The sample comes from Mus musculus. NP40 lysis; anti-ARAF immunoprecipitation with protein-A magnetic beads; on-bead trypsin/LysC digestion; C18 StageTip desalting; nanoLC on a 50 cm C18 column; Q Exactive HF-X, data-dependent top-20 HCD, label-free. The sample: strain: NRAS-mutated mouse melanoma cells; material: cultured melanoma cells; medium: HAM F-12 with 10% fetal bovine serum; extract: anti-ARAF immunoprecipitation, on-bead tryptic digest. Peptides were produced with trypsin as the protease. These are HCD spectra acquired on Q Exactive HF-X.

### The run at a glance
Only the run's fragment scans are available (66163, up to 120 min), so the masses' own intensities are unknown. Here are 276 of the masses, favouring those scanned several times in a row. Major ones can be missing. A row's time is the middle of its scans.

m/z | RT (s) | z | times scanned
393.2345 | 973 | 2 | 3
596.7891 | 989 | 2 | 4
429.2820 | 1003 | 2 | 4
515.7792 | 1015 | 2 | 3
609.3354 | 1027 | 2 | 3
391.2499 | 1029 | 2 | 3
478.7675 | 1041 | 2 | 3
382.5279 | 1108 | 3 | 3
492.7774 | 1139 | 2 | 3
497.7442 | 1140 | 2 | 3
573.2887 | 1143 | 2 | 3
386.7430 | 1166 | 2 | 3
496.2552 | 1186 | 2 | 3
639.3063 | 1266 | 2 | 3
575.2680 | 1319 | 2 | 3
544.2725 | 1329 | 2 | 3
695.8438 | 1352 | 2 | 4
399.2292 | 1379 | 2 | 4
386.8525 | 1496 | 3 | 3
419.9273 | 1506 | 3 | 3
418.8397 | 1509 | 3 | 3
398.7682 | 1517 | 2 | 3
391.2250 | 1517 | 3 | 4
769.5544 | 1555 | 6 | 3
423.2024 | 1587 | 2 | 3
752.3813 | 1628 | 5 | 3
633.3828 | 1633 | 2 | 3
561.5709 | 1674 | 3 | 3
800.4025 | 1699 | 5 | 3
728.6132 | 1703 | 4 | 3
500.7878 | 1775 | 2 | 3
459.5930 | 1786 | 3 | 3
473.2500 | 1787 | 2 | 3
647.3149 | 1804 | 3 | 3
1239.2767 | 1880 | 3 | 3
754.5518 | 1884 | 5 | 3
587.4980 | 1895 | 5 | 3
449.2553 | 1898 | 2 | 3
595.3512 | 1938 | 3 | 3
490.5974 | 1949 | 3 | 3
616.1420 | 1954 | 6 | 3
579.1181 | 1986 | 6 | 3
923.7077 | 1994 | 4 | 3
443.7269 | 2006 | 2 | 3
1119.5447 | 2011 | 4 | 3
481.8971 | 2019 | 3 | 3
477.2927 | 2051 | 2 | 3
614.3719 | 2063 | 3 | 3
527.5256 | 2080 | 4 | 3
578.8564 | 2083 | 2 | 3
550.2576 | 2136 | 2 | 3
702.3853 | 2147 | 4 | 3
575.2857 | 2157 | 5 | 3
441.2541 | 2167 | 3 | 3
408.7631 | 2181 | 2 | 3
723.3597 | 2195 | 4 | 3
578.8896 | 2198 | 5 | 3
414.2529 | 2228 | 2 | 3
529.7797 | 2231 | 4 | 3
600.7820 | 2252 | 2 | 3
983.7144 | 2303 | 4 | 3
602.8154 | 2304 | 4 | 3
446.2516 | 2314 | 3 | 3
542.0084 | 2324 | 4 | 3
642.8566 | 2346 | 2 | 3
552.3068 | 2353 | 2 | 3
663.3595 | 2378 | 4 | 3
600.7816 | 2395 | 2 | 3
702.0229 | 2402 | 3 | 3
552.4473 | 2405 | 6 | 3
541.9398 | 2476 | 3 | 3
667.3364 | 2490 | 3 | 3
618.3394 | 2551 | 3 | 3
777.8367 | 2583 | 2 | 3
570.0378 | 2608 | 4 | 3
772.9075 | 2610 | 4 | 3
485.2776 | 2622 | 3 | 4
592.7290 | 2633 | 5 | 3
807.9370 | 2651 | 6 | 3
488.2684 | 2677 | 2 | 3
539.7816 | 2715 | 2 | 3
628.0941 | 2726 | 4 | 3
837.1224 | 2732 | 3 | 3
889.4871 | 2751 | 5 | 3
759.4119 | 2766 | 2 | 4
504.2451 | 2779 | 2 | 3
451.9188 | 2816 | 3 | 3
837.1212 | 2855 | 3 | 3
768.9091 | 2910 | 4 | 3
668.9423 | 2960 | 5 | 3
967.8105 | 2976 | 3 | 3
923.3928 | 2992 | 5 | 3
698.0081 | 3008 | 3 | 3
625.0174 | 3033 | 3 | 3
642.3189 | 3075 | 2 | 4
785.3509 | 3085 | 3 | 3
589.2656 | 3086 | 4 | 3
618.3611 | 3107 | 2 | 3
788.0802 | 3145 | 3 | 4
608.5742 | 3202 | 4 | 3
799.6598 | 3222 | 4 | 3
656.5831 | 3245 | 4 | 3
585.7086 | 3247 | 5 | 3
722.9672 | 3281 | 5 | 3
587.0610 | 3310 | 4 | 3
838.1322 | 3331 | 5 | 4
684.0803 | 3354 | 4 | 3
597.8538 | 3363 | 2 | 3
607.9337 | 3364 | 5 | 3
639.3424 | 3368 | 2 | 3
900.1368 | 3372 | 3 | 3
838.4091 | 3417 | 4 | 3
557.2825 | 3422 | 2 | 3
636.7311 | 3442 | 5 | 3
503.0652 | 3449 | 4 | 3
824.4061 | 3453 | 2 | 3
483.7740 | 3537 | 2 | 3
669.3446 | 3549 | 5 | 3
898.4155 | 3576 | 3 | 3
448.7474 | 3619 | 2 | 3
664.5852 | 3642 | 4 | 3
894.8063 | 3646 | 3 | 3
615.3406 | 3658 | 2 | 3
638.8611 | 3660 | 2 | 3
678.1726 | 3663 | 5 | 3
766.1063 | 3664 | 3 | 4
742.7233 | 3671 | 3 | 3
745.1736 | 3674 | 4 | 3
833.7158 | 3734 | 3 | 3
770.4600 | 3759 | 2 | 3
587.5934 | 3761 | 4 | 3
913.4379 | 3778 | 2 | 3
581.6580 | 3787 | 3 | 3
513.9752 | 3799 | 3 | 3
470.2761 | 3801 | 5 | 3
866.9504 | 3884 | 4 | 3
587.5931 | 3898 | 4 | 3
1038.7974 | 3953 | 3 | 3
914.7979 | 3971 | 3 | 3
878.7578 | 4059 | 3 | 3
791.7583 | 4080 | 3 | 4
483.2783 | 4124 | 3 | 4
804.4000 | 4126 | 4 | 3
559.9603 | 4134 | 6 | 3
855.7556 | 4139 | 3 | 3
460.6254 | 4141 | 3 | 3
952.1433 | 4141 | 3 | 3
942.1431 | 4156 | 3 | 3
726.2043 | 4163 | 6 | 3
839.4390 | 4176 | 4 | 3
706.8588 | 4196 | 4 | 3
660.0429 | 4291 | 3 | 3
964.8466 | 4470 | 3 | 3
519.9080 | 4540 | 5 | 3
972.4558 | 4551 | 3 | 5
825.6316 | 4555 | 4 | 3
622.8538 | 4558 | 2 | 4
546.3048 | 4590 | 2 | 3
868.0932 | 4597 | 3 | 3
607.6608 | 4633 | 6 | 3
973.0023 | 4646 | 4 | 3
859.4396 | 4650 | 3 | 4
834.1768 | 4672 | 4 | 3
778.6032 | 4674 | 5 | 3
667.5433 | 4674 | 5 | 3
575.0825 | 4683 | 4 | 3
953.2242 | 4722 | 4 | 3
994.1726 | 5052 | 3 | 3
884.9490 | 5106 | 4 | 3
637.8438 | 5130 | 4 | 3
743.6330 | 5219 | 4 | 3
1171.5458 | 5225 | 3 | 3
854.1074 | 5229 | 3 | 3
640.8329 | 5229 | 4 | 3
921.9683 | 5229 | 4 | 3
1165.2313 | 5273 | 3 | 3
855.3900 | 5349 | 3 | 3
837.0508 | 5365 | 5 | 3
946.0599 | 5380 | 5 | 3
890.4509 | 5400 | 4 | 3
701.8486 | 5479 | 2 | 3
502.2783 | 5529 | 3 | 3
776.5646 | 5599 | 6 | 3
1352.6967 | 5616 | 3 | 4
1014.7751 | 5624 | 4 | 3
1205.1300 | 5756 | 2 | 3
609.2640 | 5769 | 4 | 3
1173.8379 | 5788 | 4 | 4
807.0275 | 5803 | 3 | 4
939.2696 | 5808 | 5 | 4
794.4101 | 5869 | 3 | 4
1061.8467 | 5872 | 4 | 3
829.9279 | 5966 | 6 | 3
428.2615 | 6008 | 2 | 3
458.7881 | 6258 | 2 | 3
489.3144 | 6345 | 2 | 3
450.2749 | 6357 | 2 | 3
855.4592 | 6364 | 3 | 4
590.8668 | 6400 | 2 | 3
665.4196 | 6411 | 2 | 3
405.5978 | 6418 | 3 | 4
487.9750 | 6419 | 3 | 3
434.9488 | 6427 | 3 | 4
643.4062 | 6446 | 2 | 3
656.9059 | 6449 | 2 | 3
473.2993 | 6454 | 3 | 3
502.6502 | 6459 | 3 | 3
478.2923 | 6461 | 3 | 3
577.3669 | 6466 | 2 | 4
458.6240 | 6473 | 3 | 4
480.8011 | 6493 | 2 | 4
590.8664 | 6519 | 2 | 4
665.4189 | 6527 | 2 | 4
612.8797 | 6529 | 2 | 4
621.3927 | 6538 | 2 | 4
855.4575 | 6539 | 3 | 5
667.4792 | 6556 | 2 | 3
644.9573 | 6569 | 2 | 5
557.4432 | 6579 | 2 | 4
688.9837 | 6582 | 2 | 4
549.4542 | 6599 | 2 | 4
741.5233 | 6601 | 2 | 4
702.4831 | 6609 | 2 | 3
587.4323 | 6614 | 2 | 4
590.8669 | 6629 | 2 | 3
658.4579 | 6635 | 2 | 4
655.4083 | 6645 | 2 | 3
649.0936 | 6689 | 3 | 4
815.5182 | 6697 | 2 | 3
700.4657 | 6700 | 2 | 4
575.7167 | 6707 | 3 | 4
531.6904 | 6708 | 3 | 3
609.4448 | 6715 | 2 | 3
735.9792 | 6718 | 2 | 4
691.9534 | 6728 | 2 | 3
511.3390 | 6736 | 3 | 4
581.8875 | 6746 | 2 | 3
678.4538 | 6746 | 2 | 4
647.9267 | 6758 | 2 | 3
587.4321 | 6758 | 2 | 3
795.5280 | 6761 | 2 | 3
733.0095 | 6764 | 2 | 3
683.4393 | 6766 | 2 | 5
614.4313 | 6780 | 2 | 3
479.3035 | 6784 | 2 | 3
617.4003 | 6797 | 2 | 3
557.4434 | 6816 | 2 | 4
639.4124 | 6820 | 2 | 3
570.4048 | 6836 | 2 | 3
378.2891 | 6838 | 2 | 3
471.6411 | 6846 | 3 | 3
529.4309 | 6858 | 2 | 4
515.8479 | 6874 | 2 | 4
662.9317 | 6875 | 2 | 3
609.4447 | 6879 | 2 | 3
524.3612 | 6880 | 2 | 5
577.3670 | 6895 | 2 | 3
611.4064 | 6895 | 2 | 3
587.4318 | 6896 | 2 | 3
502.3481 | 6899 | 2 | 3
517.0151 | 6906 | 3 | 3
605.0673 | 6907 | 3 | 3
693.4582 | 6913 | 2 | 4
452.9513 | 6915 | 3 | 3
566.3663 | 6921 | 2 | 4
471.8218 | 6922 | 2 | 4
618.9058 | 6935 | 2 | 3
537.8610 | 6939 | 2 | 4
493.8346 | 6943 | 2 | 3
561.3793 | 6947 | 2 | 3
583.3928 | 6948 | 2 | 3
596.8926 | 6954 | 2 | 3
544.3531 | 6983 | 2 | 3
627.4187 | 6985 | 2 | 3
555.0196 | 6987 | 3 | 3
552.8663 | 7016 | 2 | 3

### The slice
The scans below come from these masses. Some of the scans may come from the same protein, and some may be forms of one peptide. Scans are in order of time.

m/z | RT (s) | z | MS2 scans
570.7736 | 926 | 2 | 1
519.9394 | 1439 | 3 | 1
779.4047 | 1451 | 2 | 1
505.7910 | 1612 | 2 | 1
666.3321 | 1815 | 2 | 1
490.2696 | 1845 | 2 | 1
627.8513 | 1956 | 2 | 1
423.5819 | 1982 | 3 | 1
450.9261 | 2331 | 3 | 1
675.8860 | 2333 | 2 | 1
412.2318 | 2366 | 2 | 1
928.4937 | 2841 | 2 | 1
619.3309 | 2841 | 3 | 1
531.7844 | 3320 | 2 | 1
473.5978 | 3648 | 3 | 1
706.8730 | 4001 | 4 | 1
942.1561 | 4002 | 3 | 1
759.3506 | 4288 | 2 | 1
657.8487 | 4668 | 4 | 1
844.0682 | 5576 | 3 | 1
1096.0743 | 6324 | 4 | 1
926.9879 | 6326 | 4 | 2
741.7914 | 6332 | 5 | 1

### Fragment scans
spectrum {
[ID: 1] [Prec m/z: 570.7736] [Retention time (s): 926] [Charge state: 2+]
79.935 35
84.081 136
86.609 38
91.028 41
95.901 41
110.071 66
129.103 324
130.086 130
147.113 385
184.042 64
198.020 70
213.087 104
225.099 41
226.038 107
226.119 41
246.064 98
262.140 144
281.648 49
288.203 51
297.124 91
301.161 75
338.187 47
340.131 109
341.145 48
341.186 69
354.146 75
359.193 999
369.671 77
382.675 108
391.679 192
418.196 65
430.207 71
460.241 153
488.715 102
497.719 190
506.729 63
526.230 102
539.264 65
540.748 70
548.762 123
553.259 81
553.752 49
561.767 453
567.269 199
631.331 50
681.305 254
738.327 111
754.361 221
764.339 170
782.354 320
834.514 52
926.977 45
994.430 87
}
Shortlist:
1. SGREHNTPDK (firm, 99%)
Source protein: HECT domain E3 ubiquitin protein ligase 4 (Hectd4, E9Q2E4)
Explained peaks: imm K-NH3 84.081, imm H 110.071, y1-H2O 129.103, y1-NH3 130.086, y1 147.113, internal PD 213.087, y2 262.140, b3 301.161, y3-H2O 341.186, y3 359.193, b7-H2O 2+ 382.675, b7 2+ 391.679, b4 430.207, y4 460.241, b9-H2O 2+ 488.715, b9 2+ 497.719, precursor-H2O 2+ 561.767, b5 567.269, b6 681.305, a7 754.361, b7-H2O 764.339, b7 782.354, b9 994.430

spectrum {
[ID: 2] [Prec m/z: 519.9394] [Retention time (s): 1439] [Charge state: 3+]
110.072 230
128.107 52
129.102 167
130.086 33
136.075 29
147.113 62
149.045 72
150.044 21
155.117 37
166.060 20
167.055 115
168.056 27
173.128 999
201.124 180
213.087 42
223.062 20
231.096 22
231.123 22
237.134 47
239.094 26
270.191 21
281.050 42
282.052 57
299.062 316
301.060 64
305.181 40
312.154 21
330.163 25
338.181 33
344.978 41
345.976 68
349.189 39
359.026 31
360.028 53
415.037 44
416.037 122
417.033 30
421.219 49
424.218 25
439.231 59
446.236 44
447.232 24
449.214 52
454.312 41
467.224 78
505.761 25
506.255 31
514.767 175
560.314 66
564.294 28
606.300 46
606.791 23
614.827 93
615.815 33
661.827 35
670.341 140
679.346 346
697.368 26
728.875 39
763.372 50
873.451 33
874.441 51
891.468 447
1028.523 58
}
Shortlist:
1. TVETVHPVRDNYK (firm, 99%)
Source protein: HECT domain E3 ubiquitin protein ligase 4 (Hectd4, E9Q2E4)
Explained peaks: imm H 110.072, y1-H2O 129.102, y1-NH3 130.086, imm Y 136.075, y1 147.113, a2 173.128, b2 201.124, internal ET-H2O 213.087, internal ET 231.096, internal VH 237.134, b3-H2O 312.154, b3 330.163, internal TVH 338.181, y3 424.218, y7 2+ 446.236, internal ETVH 467.224, y8-H2O 2+ 505.761, y8-NH3 2+ 506.255, y8 2+ 514.767, y9 2+ 564.294, y10 2+ 614.827, b11-H2O 2+ 615.815, y11-H2O 2+ 670.341, y11 2+ 679.346, y12 2+ 728.875, y7-H2O 873.451, y7-NH3 874.441, y7 891.468, y8 1028.523

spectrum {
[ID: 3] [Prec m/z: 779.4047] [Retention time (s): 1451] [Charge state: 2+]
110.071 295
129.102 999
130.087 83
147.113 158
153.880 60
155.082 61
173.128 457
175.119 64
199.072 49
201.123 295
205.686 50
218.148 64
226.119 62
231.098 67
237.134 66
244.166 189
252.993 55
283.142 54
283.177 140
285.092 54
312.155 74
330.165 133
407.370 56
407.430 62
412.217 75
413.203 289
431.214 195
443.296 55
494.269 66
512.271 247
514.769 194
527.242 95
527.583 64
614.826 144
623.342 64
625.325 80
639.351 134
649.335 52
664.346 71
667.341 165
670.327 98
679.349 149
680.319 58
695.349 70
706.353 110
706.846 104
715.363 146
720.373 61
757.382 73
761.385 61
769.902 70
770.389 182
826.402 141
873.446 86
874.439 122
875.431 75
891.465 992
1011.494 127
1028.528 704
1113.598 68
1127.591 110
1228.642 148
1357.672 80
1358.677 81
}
Same neutral mass as scan 2, at another charge and at about the same time. The peaks in common include scan 2's b2, b3, y1, y7, y8, y8 2+, y10 2+ and y11 2+.
Shortlist:
1. TVETVHPVRDNYK (firm, 99%)
Source protein: HECT domain E3 ubiquitin protein ligase 4 (Hectd4, E9Q2E4)
Explained peaks: imm H 110.071, y1-H2O 129.102, y1-NH3 130.087, y1 147.113, a2 173.128, b2 201.123, internal ET 231.098, internal VH 237.134, b3-H2O 312.155, b3 330.165, b4-H2O 413.203, b4 431.214, b5-H2O 512.271, y8 2+ 514.769, y10 2+ 614.826, b6-H2O 649.335, b6 667.341, y11 2+ 679.349, y5 695.349, b12 2+ 706.353, y12-NH3 2+ 720.373, y7-NH3 874.439, y7 891.465, y8-NH3 1011.494, y8 1028.528, y9 1127.591, y10 1228.642, y11 1357.672, y11 isotope 1358.677

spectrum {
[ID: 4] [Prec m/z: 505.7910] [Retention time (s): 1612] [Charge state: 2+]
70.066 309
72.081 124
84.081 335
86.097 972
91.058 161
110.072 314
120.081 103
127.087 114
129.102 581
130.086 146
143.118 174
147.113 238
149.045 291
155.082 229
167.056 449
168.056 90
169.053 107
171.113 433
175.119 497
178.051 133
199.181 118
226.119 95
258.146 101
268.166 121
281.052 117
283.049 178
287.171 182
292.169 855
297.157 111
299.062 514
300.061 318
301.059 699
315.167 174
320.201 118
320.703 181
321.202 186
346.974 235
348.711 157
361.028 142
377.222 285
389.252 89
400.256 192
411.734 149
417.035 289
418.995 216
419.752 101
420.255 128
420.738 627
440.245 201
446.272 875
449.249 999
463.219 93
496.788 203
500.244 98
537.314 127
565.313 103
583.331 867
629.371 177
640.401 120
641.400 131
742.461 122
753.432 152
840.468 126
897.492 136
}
Shortlist:
1. LGSGLHGTLR (firm, 99%)
Source protein: HECT domain E3 ubiquitin protein ligase 4 (Hectd4, E9Q2E4)
Explained peaks: imm L/I 86.097, imm H 110.072, a2 143.118, b2 171.113, y1 175.119, b3 258.146, a4 287.171, y5 2+ 292.169, b4-H2O 297.157, b4 315.167, y6 2+ 348.711, y7 2+ 377.222, y3 389.252, y8-H2O 2+ 411.734, y8 2+ 420.738, y9-H2O 2+ 440.245, y4 446.272, y9 2+ 449.249, precursor-H2O 2+ 496.788, a6 537.314, b6 565.313, y5 583.331, y7 753.432, y8 840.468, y9 897.492

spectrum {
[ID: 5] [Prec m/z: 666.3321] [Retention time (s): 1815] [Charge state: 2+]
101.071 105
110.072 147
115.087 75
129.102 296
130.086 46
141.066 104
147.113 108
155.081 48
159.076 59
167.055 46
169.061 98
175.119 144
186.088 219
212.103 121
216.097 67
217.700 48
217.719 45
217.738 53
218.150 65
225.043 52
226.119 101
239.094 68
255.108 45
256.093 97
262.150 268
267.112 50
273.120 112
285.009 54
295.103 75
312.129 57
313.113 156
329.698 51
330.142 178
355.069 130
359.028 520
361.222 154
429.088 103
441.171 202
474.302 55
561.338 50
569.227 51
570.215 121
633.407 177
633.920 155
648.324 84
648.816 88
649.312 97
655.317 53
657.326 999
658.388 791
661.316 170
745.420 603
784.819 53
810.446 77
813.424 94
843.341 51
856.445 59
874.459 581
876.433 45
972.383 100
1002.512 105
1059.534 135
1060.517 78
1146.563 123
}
Shortlist:
1. QGSGQESPSLVSR (fair, 75%)
2. another sequence or form (speculative, 25%)
Explained peaks: a1 101.071, b2-NH3 169.061, y1 175.119, b2 186.088, b3-H2O 255.108, b3-NH3 256.093, y2 262.150, b3 273.120, b4-H2O 312.129, b4-NH3 313.113, y6 2+ 329.698, b4 330.142, y3 361.222, b5-NH3 441.171, y4 474.302, y5 561.338, b6-H2O 569.227, b6-NH3 570.215, precursor-H2O 2+ 657.326, y6 658.388, y7 745.420, y8-H2O 856.445, y8 874.459, y9 1002.512, y10 1059.534, y11 1146.563

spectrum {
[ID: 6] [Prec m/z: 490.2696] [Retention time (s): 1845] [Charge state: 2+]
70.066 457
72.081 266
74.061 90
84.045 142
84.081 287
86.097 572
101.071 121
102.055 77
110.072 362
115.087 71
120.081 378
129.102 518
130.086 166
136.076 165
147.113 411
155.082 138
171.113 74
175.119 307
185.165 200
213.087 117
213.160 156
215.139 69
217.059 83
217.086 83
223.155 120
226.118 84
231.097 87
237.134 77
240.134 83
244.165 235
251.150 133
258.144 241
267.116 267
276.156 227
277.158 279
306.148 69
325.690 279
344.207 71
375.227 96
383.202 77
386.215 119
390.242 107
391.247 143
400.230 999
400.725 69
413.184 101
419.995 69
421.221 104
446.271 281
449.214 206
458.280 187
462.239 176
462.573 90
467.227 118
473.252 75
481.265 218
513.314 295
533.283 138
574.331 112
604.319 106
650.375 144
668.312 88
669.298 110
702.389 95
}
Shortlist:
1. ETVHIPGAR (firm, 99%)
Source protein: HECT domain E3 ubiquitin protein ligase 4 (Hectd4, E9Q2E4)
Explained peaks: imm P 70.066, imm V 72.081, imm T 74.061, imm E-H2O 84.045, imm L/I 86.097, a1 102.055, imm H 110.072, y1 175.119, b2-H2O 213.087, internal PGA 226.118, b2 231.097, y6 2+ 325.690, y7 2+ 375.227, y4-NH3 383.202, y4 400.230, b4-H2O 449.214, b4 467.227, precursor-H2O 2+ 481.265, y5 513.314, y6 650.375

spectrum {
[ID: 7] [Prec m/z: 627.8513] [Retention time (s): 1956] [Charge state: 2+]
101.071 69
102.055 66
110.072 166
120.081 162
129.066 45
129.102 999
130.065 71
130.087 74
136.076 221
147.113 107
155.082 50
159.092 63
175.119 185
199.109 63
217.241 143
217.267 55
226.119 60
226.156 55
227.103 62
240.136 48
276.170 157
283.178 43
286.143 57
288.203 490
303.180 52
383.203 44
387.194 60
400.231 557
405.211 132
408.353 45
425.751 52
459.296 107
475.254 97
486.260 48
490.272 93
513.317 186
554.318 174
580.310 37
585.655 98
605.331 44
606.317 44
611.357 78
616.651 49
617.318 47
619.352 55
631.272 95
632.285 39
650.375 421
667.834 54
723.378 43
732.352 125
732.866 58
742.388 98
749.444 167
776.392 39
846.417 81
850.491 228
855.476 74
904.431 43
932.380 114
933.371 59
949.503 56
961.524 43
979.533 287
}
Compared with scan 6, the neutral mass is about 275.16 Da heavier. Shared peaks include scan 6's y1, y4, y5 and y6. Shifted by that mass: scan 6's b4 to 742.388 (b6 here).
Shortlist:
1. FKETVHIPGAR (firm, 99%)
Source protein: HECT domain E3 ubiquitin protein ligase 4 (Hectd4, E9Q2E4)
Explained peaks: internal GA-CO 101.071, imm E 102.055, imm H 110.072, imm F 120.081, internal GA 129.066, internal PG 155.082, y1 175.119, internal PGA 226.119, b2 276.170, y3 303.180, y4-NH3 383.203, y4 400.231, b3 405.211, y8 2+ 425.751, y9 2+ 490.272, y5 513.317, y10 2+ 554.318, b5 605.331, y6 650.375, b6 742.388, y7 749.444, y8 850.491, b7 855.476, y9-H2O 961.524, y9 979.533

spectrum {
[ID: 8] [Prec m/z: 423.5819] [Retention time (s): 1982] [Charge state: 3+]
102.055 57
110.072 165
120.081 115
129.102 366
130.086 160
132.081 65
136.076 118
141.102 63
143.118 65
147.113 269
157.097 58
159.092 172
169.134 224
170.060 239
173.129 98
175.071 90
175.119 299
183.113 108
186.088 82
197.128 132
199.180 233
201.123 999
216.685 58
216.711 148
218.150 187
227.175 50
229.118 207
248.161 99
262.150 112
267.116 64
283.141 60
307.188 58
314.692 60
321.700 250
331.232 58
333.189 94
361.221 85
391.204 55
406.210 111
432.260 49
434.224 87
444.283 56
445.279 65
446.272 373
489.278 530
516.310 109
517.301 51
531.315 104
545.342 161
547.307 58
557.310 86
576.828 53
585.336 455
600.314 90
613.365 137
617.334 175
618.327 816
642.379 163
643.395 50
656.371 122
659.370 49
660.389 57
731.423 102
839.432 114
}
Shortlist:
1. VGIRETPANLAK (firm, 99%)
Source protein: Phenylalanine--tRNA ligase beta subunit (Farsb, Q9WUA2)
Explained peaks: imm E 102.055, a2 129.102, y1-NH3 130.086, y1 147.113, b2 157.097, y2-NH3 201.123, y2 218.150, internal PAN 283.141, y6 2+ 307.188, y3 331.232, y4 445.279, y5 516.310, y11-NH3 2+ 576.828, y11 2+ 585.336, y6 613.365, b6 656.371

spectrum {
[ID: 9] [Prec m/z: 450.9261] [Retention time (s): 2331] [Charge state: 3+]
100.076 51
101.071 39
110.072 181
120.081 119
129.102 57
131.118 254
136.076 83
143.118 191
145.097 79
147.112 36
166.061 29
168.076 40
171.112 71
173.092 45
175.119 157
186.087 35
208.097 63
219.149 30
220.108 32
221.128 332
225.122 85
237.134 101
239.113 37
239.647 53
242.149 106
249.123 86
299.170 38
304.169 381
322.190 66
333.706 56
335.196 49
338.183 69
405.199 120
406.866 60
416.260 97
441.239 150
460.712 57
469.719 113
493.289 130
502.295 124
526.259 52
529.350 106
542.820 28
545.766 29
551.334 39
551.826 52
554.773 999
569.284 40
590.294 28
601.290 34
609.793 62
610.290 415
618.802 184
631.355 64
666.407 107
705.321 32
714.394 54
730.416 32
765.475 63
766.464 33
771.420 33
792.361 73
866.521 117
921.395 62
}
Shortlist:
1. TFVHTVHLLQR (firm, 99%)
Source protein: HECT domain E3 ubiquitin protein ligase 4 (Hectd4, E9Q2E4)
Explained peaks: imm Q 101.071, imm H 110.072, imm F 120.081, y1 175.119, a2 221.128, b2 249.123, y5 2+ 333.706, y8 3+ 335.196, internal VHT 338.183, y3 416.260, y8-H2O 2+ 493.289, y8 2+ 502.295, y4 529.350, y9-H2O 2+ 542.820, y9 2+ 551.826, y5 666.407, y6 765.475, y7 866.521

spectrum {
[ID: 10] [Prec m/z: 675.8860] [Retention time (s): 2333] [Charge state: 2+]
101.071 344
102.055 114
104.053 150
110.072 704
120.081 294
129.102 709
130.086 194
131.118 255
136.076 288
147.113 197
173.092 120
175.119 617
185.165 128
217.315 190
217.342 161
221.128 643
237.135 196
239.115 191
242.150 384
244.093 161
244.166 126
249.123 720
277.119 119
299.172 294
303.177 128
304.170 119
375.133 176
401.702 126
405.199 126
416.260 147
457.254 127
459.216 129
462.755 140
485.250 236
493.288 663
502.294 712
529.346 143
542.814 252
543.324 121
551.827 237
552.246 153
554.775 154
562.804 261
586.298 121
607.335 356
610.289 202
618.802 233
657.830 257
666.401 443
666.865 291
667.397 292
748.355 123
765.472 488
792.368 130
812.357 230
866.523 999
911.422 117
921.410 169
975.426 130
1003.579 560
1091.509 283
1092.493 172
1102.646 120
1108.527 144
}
The same neutral mass as scan 9, at another charge and at about the same time. Shared peaks include scan 9's y1, y3, y4, y5, y6, y7, y8 2+ and y9 2+.
Shortlist:
1. TFVHTVHLLQR (firm, 99%)
Source protein: HECT domain E3 ubiquitin protein ligase 4 (Hectd4, E9Q2E4)
Explained peaks: imm Q 101.071, imm H 110.072, imm F 120.081, y1 175.119, a2 221.128, internal VH 237.135, internal HT 239.115, internal LQ 242.150, b2 249.123, y2 303.177, y3 416.260, a4 457.254, b4 485.250, y8-H2O 2+ 493.288, y8 2+ 502.294, y4 529.346, y9 2+ 551.827, b5 586.298, y5 666.401, y6 765.472, y7 866.523, y8 1003.579, y9 1102.646

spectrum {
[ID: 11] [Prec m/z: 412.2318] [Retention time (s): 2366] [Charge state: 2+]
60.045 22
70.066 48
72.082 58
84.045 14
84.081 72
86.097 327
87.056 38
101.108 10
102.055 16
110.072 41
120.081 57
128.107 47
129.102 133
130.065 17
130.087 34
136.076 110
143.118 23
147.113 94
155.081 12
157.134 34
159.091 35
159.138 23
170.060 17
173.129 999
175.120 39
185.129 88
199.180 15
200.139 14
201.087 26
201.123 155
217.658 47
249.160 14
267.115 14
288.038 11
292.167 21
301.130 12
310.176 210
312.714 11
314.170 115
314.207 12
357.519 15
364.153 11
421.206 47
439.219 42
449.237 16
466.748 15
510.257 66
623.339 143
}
Shortlist:
1. SILAEYK (firm, 98%)
Source protein: Developmentally-regulated GTP-binding protein 1 (Drg1, P32233)
Explained peaks: a1 60.045, imm E-H2O 84.045, imm K-NH3 84.081, imm L/I 86.097, imm K 101.108, imm E 102.055, y1-H2O 129.102, y1-NH3 130.087, imm Y 136.076, y1 147.113, internal LA-CO 157.134, a2 173.129, internal LA 185.129, internal AE 201.087, b2 201.123, y2-H2O 292.167, y2 310.176, internal LAE 314.170, b3 314.207, internal AEY 364.153, y3-H2O 421.206, y3 439.219, y4 510.257, y5 623.339

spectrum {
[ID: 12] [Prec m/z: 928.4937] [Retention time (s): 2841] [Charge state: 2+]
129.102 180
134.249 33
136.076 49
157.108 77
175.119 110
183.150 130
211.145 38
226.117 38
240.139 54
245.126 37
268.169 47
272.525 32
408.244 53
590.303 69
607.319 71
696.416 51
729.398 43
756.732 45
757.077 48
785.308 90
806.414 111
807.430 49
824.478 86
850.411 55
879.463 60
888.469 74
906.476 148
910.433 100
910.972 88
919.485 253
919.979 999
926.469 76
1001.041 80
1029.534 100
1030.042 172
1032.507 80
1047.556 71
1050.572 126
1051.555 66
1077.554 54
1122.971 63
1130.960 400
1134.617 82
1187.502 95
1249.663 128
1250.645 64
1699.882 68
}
Shortlist:
1. RQGLLQQPEQAPFTSR (good, 90%)
Source protein: HECT domain E3 ubiquitin protein ligase 4 (Hectd4, E9Q2E4)
Explained peaks: y1-H2O 157.108, y1 175.119, internal QP 226.117, y2-NH3 245.126, y5-NH3 590.303, y5 607.319, b6 696.416, y7 806.414, b7 824.478, precursor-H2O 2+ 919.485, precursor-NH3 2+ 919.979, y9 1032.507, b9 1050.572, b11 1249.663, y15 1699.882

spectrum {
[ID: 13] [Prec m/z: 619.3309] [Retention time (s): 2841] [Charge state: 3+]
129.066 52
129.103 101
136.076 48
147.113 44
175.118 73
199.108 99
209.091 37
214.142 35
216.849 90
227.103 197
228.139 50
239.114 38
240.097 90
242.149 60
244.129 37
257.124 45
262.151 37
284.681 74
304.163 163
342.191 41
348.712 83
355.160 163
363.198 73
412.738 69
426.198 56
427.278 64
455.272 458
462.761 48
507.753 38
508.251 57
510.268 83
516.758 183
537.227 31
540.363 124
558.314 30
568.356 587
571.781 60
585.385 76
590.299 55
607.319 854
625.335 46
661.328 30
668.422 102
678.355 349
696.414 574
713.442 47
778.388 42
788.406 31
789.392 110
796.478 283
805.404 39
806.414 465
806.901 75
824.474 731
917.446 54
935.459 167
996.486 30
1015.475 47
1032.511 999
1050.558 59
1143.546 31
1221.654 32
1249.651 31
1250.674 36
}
The same neutral mass as scan 12, at another charge and at about the same time. Shared peaks include scan 12's b6, b7, b9, y1, y5, y7 and y9.
Shortlist:
1. RQGLLQQPEQAPFTSR (firm, 99%)
Source protein: HECT domain E3 ubiquitin protein ligase 4 (Hectd4, E9Q2E4)
Explained peaks: y1 175.118, internal PE-CO 199.108, internal PE-H2O 209.091, internal PE 227.103, b4 2+ 228.139, internal LQ 242.149, internal QQ 257.124, y2 262.151, b5 2+ 284.681, y5 2+ 304.163, b3 342.191, b6 2+ 348.712, internal QPE 355.160, y3 363.198, b7 2+ 412.738, internal PEQA 426.198, a4 427.278, b4 455.272, y9-H2O 2+ 507.753, y4 510.268, y9 2+ 516.758, a5 540.363, b5 568.356, y10-H2O 2+ 571.781, y5-NH3 590.299, y5 607.319, b11 2+ 625.335, y6-NH3 661.328, a6 668.422, y6 678.355, b6 696.414, y7-H2O 788.406, y7-NH3 789.392, a7 796.478, y7 806.414, b7 824.474, y8-H2O 917.446, y8 935.459, y9-NH3 1015.475, y9 1032.511, b9 1050.558, y10-NH3 1143.546

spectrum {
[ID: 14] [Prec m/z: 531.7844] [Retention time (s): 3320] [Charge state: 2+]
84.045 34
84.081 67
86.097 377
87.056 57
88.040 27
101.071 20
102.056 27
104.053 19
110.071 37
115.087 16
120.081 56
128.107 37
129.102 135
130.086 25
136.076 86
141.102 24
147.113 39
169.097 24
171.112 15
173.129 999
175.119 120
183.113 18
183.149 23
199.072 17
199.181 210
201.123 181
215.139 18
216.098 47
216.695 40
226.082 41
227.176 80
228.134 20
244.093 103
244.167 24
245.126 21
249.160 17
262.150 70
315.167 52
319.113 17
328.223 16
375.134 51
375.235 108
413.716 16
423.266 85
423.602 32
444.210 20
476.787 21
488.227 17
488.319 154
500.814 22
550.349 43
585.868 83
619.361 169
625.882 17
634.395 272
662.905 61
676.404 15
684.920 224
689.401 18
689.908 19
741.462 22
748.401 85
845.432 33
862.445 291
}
Shortlist:
1. SINEMLLSR (firm, 99%)
Source protein: HECT domain E3 ubiquitin protein ligase 4 (Hectd4, E9Q2E4)
Explained peaks: imm E-H2O 84.045, imm L/I 86.097, imm N 87.056, imm E 102.056, imm M 104.053, a2 173.129, y1 175.119, b2-H2O 183.113, internal LL-CO 199.181, b2 201.123, internal NE-CO 216.098, internal NE-H2O 226.082, internal LL 227.176, internal IN 228.134, internal NE 244.093, y2-NH3 245.126, y2 262.150, b3 315.167, internal NEM 375.134, y3 375.235, b4 444.210, y4 488.319, y5 619.361, y6 748.401, y7 862.445

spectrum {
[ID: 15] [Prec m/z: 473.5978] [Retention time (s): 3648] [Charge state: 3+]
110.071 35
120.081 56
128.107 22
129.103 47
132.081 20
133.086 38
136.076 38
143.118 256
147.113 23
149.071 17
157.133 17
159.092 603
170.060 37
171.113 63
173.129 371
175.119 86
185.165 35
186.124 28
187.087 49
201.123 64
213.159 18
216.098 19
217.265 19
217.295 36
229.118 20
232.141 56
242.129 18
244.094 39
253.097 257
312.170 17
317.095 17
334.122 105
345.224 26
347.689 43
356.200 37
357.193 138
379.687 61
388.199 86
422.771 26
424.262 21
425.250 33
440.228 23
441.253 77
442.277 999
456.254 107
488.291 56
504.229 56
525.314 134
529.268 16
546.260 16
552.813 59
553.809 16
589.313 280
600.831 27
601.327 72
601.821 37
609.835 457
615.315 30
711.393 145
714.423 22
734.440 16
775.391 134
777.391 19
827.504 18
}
Shortlist:
1. SINEMLLSRLSR (good, 90%)
Source protein: HECT domain E3 ubiquitin protein ligase 4 (Hectd4, E9Q2E4)
Explained peaks: a2 173.129, y1 175.119, b2 201.123, y7 2+ 422.771, y8 2+ 488.291, y9 2+ 552.813, y10-H2O 2+ 600.831, y10-NH3 2+ 601.327, y10 2+ 609.835, y6-NH3 714.423, y7-NH3 827.504
Probable second peptide in the scan: GLWM[+15.9949]PLGR/2 at m/z 473.25, with b2 171.113, y2 232.141, y3 345.224, b3 357.193, y4 442.277, b4 504.229, y5 589.313, y6 775.391

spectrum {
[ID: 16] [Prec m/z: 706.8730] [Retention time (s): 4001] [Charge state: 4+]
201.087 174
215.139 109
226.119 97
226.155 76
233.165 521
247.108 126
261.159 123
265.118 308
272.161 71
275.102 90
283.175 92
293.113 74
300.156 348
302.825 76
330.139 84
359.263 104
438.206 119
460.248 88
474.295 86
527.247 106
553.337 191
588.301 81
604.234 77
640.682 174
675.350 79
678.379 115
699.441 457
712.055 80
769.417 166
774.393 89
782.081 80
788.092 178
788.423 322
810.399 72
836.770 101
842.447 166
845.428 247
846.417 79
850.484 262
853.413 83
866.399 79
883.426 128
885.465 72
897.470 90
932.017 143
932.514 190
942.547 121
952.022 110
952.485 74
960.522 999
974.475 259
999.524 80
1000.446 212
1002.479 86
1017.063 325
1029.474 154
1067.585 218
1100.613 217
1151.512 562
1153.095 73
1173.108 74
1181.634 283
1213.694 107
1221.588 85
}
Shortlist:
1. VAEYGGNTLGYGSRSVLGTGWPKDLVK (firm, 99%)
Source protein: HECT domain E3 ubiquitin protein ligase 4 (Hectd4, E9Q2E4)
Explained peaks: internal AE 201.087, internal TL 215.139, internal PK 226.155, internal EY-CO 265.118, a3 272.161, internal EY-H2O 275.102, internal EY 293.113, b3 300.156, internal GGNT 330.139, y3 359.263, y4 474.295, internal PKDLV 553.337, y18 3+ 640.682, y19 3+ 678.379, y6 699.441, y20 3+ 712.055, y23 3+ 788.092, y23 3+ isotope 788.423, y24 3+ 842.447, y16 2+ 850.484, y25 3+ 885.465, y17 2+ 932.017, y17 2+ isotope 932.514, y8 942.547, y18-NH3 2+ 952.022, y18 2+ 960.522, y19 2+ 1017.063, y20 2+ 1067.585, y10 1100.613, y23-NH3 2+ 1173.108, y23 2+ 1181.634, y11 1213.694

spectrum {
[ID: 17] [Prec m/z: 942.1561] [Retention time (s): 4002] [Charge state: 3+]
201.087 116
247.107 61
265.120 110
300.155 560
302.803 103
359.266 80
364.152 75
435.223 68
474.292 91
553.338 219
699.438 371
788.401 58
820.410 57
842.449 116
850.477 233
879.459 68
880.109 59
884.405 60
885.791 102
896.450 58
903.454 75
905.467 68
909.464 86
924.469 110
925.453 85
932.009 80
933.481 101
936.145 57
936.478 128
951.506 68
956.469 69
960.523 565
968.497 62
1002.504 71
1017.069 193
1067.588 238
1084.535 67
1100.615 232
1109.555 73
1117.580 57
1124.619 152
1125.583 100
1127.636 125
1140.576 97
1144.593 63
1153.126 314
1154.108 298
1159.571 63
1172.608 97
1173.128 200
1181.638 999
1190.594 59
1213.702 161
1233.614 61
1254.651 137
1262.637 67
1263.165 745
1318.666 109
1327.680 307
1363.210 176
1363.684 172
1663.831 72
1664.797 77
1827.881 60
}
Same neutral mass as scan 16, in a different charge state and at about the same time. Shared peaks include scan 16's y11, y16 2+, y17 2+, y18 2+, y19 2+, y20 2+, y23 2+ and y24 3+.
Shortlist:
1. VAEYGGNTLGYGSRSVLGTGWPKDLVK (firm, 99%)
Source protein: HECT domain E3 ubiquitin protein ligase 4 (Hectd4, E9Q2E4)
Explained peaks: internal AE 201.087, b3 300.155, y3 359.266, internal AEY 364.152, internal TLGY 435.223, y4 474.292, internal PKDLV 553.338, y6 699.438, y24 3+ 842.449, y16 2+ 850.477, y17 2+ 932.009, precursor-H2O 3+ 936.145, precursor-NH3 3+ 936.478, y18-H2O 2+ 951.506, y18 2+ 960.523, y19 2+ 1017.069, y20 2+ 1067.588, y10 1100.615, y21 2+ 1124.619, y22-NH3 2+ 1144.593, y22 2+ 1153.126, y23-H2O 2+ 1172.608, y23-NH3 2+ 1173.128, y23 2+ 1181.638, y11 1213.702, b24 2+ 1233.614, y24-NH3 2+ 1254.651, y24 2+ 1263.165, y25-H2O 2+ 1318.666, y25 2+ 1327.680, y26 2+ 1363.210

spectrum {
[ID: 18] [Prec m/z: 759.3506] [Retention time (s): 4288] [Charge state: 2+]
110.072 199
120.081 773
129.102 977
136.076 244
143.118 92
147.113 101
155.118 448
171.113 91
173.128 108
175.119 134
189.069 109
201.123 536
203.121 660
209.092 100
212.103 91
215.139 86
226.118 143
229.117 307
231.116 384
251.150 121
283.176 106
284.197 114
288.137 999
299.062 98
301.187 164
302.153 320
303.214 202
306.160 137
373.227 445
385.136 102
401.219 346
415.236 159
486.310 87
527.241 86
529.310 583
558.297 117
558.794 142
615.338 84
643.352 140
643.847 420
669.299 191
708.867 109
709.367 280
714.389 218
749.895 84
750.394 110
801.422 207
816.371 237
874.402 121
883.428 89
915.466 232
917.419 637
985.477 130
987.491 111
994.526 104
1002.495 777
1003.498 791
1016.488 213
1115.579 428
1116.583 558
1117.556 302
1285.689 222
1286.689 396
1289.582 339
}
Shortlist:
1. VEGDTVTFSFEMR (firm, 99%)
Source protein: HECT domain E3 ubiquitin protein ligase 4 (Hectd4, E9Q2E4)
Explained peaks: imm F 120.081, y1 175.119, a2 201.123, b2 229.117, y2 306.160, y5 669.299, y6 816.371, y7 917.419, y8 1016.488, y11 1289.582

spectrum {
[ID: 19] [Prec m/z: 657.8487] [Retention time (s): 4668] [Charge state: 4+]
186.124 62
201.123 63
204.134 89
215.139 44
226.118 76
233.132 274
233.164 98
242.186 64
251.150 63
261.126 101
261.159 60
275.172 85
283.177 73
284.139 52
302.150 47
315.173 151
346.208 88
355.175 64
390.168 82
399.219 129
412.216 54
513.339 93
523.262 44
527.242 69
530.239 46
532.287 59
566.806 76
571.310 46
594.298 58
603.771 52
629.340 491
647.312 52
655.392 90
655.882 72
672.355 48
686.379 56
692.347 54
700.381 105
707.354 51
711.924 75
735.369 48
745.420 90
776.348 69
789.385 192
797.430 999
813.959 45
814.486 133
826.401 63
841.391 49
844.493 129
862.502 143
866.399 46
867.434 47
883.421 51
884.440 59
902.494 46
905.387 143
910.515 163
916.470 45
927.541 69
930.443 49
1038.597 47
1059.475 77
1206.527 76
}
Shortlist:
1. M[+15.9949]LEEKEEPGFLTGLKIPAPWAAGK (firm, 99%)
Source protein: HECT domain E3 ubiquitin protein ligase 4 (Hectd4, E9Q2E4)
Explained peaks: y2-H2O 186.124, y2 204.134, internal LT 215.139, a2 233.132, internal FL-CO 233.164, internal LK 242.186, b2 261.126, internal FL 261.159, y3 275.172, internal PW 284.139, internal PGF 302.150, y6 2+ 315.173, y4 346.208, internal APW 355.175, b3 390.168, y8 2+ 399.219, internal PAPWA 523.262, b9 2+ 530.239, y5 532.287, b10 2+ 603.771, y6 629.340, b5 647.312, y13 2+ 655.392, y7 700.381, y14 2+ 711.924, b6 776.348, y8 797.430, y16 2+ 813.959, b7-CH4SO 841.391, y17 2+ 862.502, b7 905.387, y9 910.515, b16 2+ 916.470, y10 1038.597, b9 1059.475, b10 1206.527

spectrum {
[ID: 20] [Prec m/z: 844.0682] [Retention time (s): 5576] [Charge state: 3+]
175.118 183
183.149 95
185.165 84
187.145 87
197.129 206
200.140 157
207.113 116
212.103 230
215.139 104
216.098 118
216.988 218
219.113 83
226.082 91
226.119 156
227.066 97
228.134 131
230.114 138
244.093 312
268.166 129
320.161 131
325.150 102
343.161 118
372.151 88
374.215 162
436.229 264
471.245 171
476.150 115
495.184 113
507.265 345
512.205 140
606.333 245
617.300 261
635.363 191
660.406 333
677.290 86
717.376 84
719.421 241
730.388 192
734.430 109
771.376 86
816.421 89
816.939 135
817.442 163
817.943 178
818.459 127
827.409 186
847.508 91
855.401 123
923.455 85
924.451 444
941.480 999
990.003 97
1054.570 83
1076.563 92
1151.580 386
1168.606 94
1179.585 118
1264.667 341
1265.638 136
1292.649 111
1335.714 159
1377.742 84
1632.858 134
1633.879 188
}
Shortlist: unidentified

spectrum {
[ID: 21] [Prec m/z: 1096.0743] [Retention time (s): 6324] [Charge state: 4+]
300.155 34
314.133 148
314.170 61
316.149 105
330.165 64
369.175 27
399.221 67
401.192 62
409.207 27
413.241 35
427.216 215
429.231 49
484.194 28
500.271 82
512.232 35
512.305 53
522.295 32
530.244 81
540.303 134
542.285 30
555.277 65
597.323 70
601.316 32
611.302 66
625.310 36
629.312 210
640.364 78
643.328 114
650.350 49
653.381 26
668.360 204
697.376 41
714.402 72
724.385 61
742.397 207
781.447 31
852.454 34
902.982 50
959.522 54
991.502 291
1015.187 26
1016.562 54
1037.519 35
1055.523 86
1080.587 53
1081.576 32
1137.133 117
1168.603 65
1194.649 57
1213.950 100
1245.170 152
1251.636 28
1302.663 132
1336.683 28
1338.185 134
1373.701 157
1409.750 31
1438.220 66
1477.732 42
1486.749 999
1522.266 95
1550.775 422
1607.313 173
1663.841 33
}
Shortlist:
1. VTDLAELPSEILGAPEAADTDLEILTFETKNPTELAERLR (firm, 99%)
Source protein: HECT domain E3 ubiquitin protein ligase 4 (Hectd4, E9Q2E4)
Explained peaks: internal DLA 300.155, internal PSE 314.133, internal LAE 314.170, b3 316.149, internal TDL 330.165, internal APEA 369.175, internal EILG 413.241, internal ELPS 427.216, b4 429.231, b5 500.271, internal PSEIL 540.303, internal PSEILG 597.323, a6 601.316, b6-H2O 611.302, b6 629.312, y12 2+ 714.402, b7-H2O 724.385, b7 742.397, y14 2+ 852.454, y15 2+ 902.982, y16 2+ 959.522, y26 3+ 991.502, y27 3+ 1015.187, b10-H2O 1037.519, b10 1055.523, y18 2+ 1080.587, y19 2+ 1137.133, b11 1168.603, y20 2+ 1194.649, y33 3+ 1213.950, y21 2+ 1245.170, y34 3+ 1251.636, y22 2+ 1302.663, y23 2+ 1338.185, y24 2+ 1373.701, b14 1409.750, y25 2+ 1438.220, y26-H2O 2+ 1477.732, y26 2+ 1486.749, y27 2+ 1522.266, y28 2+ 1550.775, y29 2+ 1607.313

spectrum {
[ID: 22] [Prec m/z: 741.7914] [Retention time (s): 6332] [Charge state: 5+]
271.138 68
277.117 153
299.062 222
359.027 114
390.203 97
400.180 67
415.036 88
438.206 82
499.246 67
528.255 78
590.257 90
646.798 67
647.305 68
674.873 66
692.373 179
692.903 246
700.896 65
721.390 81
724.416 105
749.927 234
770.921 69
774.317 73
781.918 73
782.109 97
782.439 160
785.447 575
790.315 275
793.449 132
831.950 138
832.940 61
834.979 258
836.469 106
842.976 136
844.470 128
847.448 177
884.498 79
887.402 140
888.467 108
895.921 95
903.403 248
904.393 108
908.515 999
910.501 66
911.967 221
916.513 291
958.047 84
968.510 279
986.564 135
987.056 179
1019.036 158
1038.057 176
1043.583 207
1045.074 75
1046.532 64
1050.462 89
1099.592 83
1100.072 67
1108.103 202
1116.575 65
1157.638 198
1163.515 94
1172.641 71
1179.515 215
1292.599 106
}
Shortlist:
1. GHSVFM[+15.9949]DIFELVVENGVFVANPLQERTILMRK (firm, 99%)
Source protein: HECT domain E3 ubiquitin protein ligase 4 (Hectd4, E9Q2E4)
Explained peaks: internal NGV 271.138, internal FE 277.117, internal IFE 390.203, internal VENG 400.180, b5 528.255, b10 2+ 590.257, b11 2+ 646.798, b11 2+ isotope 647.305, y11 2+ 692.903, y12 2+ 749.927, y13 2+ 785.447, b7 790.315, y14 2+ 834.979, b16-NH3 2+ 887.402, b16 2+ 895.921, b8 903.403, y15 2+ 908.515, y16 2+ 958.047, y17 2+ 986.564, y18 2+ 1043.583, b9 1050.462, y19-NH3 2+ 1099.592, y19 2+ 1108.103, y20 2+ 1157.638, b10 1179.515, b11 1292.599

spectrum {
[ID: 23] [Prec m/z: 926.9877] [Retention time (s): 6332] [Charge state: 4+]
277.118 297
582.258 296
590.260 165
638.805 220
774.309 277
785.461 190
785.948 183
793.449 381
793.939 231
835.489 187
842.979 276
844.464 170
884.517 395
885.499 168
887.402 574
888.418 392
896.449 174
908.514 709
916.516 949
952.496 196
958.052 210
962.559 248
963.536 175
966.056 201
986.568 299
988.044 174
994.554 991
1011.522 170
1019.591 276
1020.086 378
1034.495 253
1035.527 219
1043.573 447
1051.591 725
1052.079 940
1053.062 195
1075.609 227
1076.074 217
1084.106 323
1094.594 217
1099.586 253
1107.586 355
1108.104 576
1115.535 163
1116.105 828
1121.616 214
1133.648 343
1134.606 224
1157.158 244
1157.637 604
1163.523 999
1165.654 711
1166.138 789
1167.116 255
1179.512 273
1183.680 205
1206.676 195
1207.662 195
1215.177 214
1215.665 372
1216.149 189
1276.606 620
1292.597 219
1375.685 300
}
Shortlist:
1. GHSVFMDIFELVVENGVFVANPLQERTILM[+15.9949]RK (good, 90%)
Source protein: HECT domain E3 ubiquitin protein ligase 4 (Hectd4, E9Q2E4)
Explained peaks: internal FE 277.118, b10 2+ 582.258, b11 2+ 638.805, b7 774.309, y13 2+ 793.449, y14 2+ 842.979, y15-CH4SO 2+ 884.517, b8 887.402, y15 2+ 916.516, y17-CH4SO 2+ 962.559, y16 2+ 966.056, y17 2+ 994.554, b9 1034.495, y18 2+ 1051.591, y19-CH4SO 2+ 1084.106, y19-NH3 2+ 1107.586, y19 2+ 1116.105, b10 1163.523, y20 2+ 1165.654, y21-NH3 2+ 1206.676, y21 2+ 1215.177, b11 1276.606, b12 1375.685

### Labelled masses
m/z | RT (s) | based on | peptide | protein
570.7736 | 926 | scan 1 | SGREHNTPDK | Hectd4
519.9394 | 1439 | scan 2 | TVETVHPVRDNYK | Hectd4
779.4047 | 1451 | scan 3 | TVETVHPVRDNYK | Hectd4
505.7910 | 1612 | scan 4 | LGSGLHGTLR | Hectd4
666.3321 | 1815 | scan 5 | QGSGQESPSLVSR (uncertain) | -
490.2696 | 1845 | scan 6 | ETVHIPGAR | Hectd4
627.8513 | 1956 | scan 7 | FKETVHIPGAR | Hectd4
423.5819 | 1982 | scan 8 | VGIRETPANLAK | Farsb
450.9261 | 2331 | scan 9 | TFVHTVHLLQR | Hectd4
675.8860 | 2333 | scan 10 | TFVHTVHLLQR | Hectd4
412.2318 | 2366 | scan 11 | SILAEYK | Drg1
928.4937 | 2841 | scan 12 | RQGLLQQPEQAPFTSR | Hectd4
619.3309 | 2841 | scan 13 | RQGLLQQPEQAPFTSR | Hectd4
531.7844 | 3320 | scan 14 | SINEMLLSR | Hectd4
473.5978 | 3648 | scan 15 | SINEMLLSRLSR | Hectd4
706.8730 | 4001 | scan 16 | VAEYGGNTLGYGSRSVLGTGWPKDLVK | Hectd4
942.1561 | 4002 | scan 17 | VAEYGGNTLGYGSRSVLGTGWPKDLVK | Hectd4
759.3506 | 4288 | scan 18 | VEGDTVTFSFEMR | Hectd4
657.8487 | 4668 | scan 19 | M[+15.9949]LEEKEEPGFLTGLKIPAPWAAGK | Hectd4
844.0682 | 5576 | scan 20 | unlabelled | -
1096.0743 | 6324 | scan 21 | VTDLAELPSEILGAPEAADTDLEILTFETKNPTELAERLR | Hectd4
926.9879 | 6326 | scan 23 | GHSVFMDIFELVVENGVFVANPLQERTILM[+15.9949]RK | Hectd4
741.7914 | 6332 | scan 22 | GHSVFM[+15.9949]DIFELVVENGVFVANPLQERTILMRK | Hectd4

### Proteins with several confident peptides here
- Scans 1, 2, 3, 4, 6, 7, 9, 10, 12, 13, 14, 15, 16, 17, 18, 19, 21, 22 and 23: 14 peptides of HECT domain E3 ubiquitin protein ligase 4 (Hectd4, E9Q2E4). These scans cover residues 40-79, 132-147, 240-250, 336-345, 437-468, 475-486, 1045-1092 and 1124-1173 of its 4418 residues.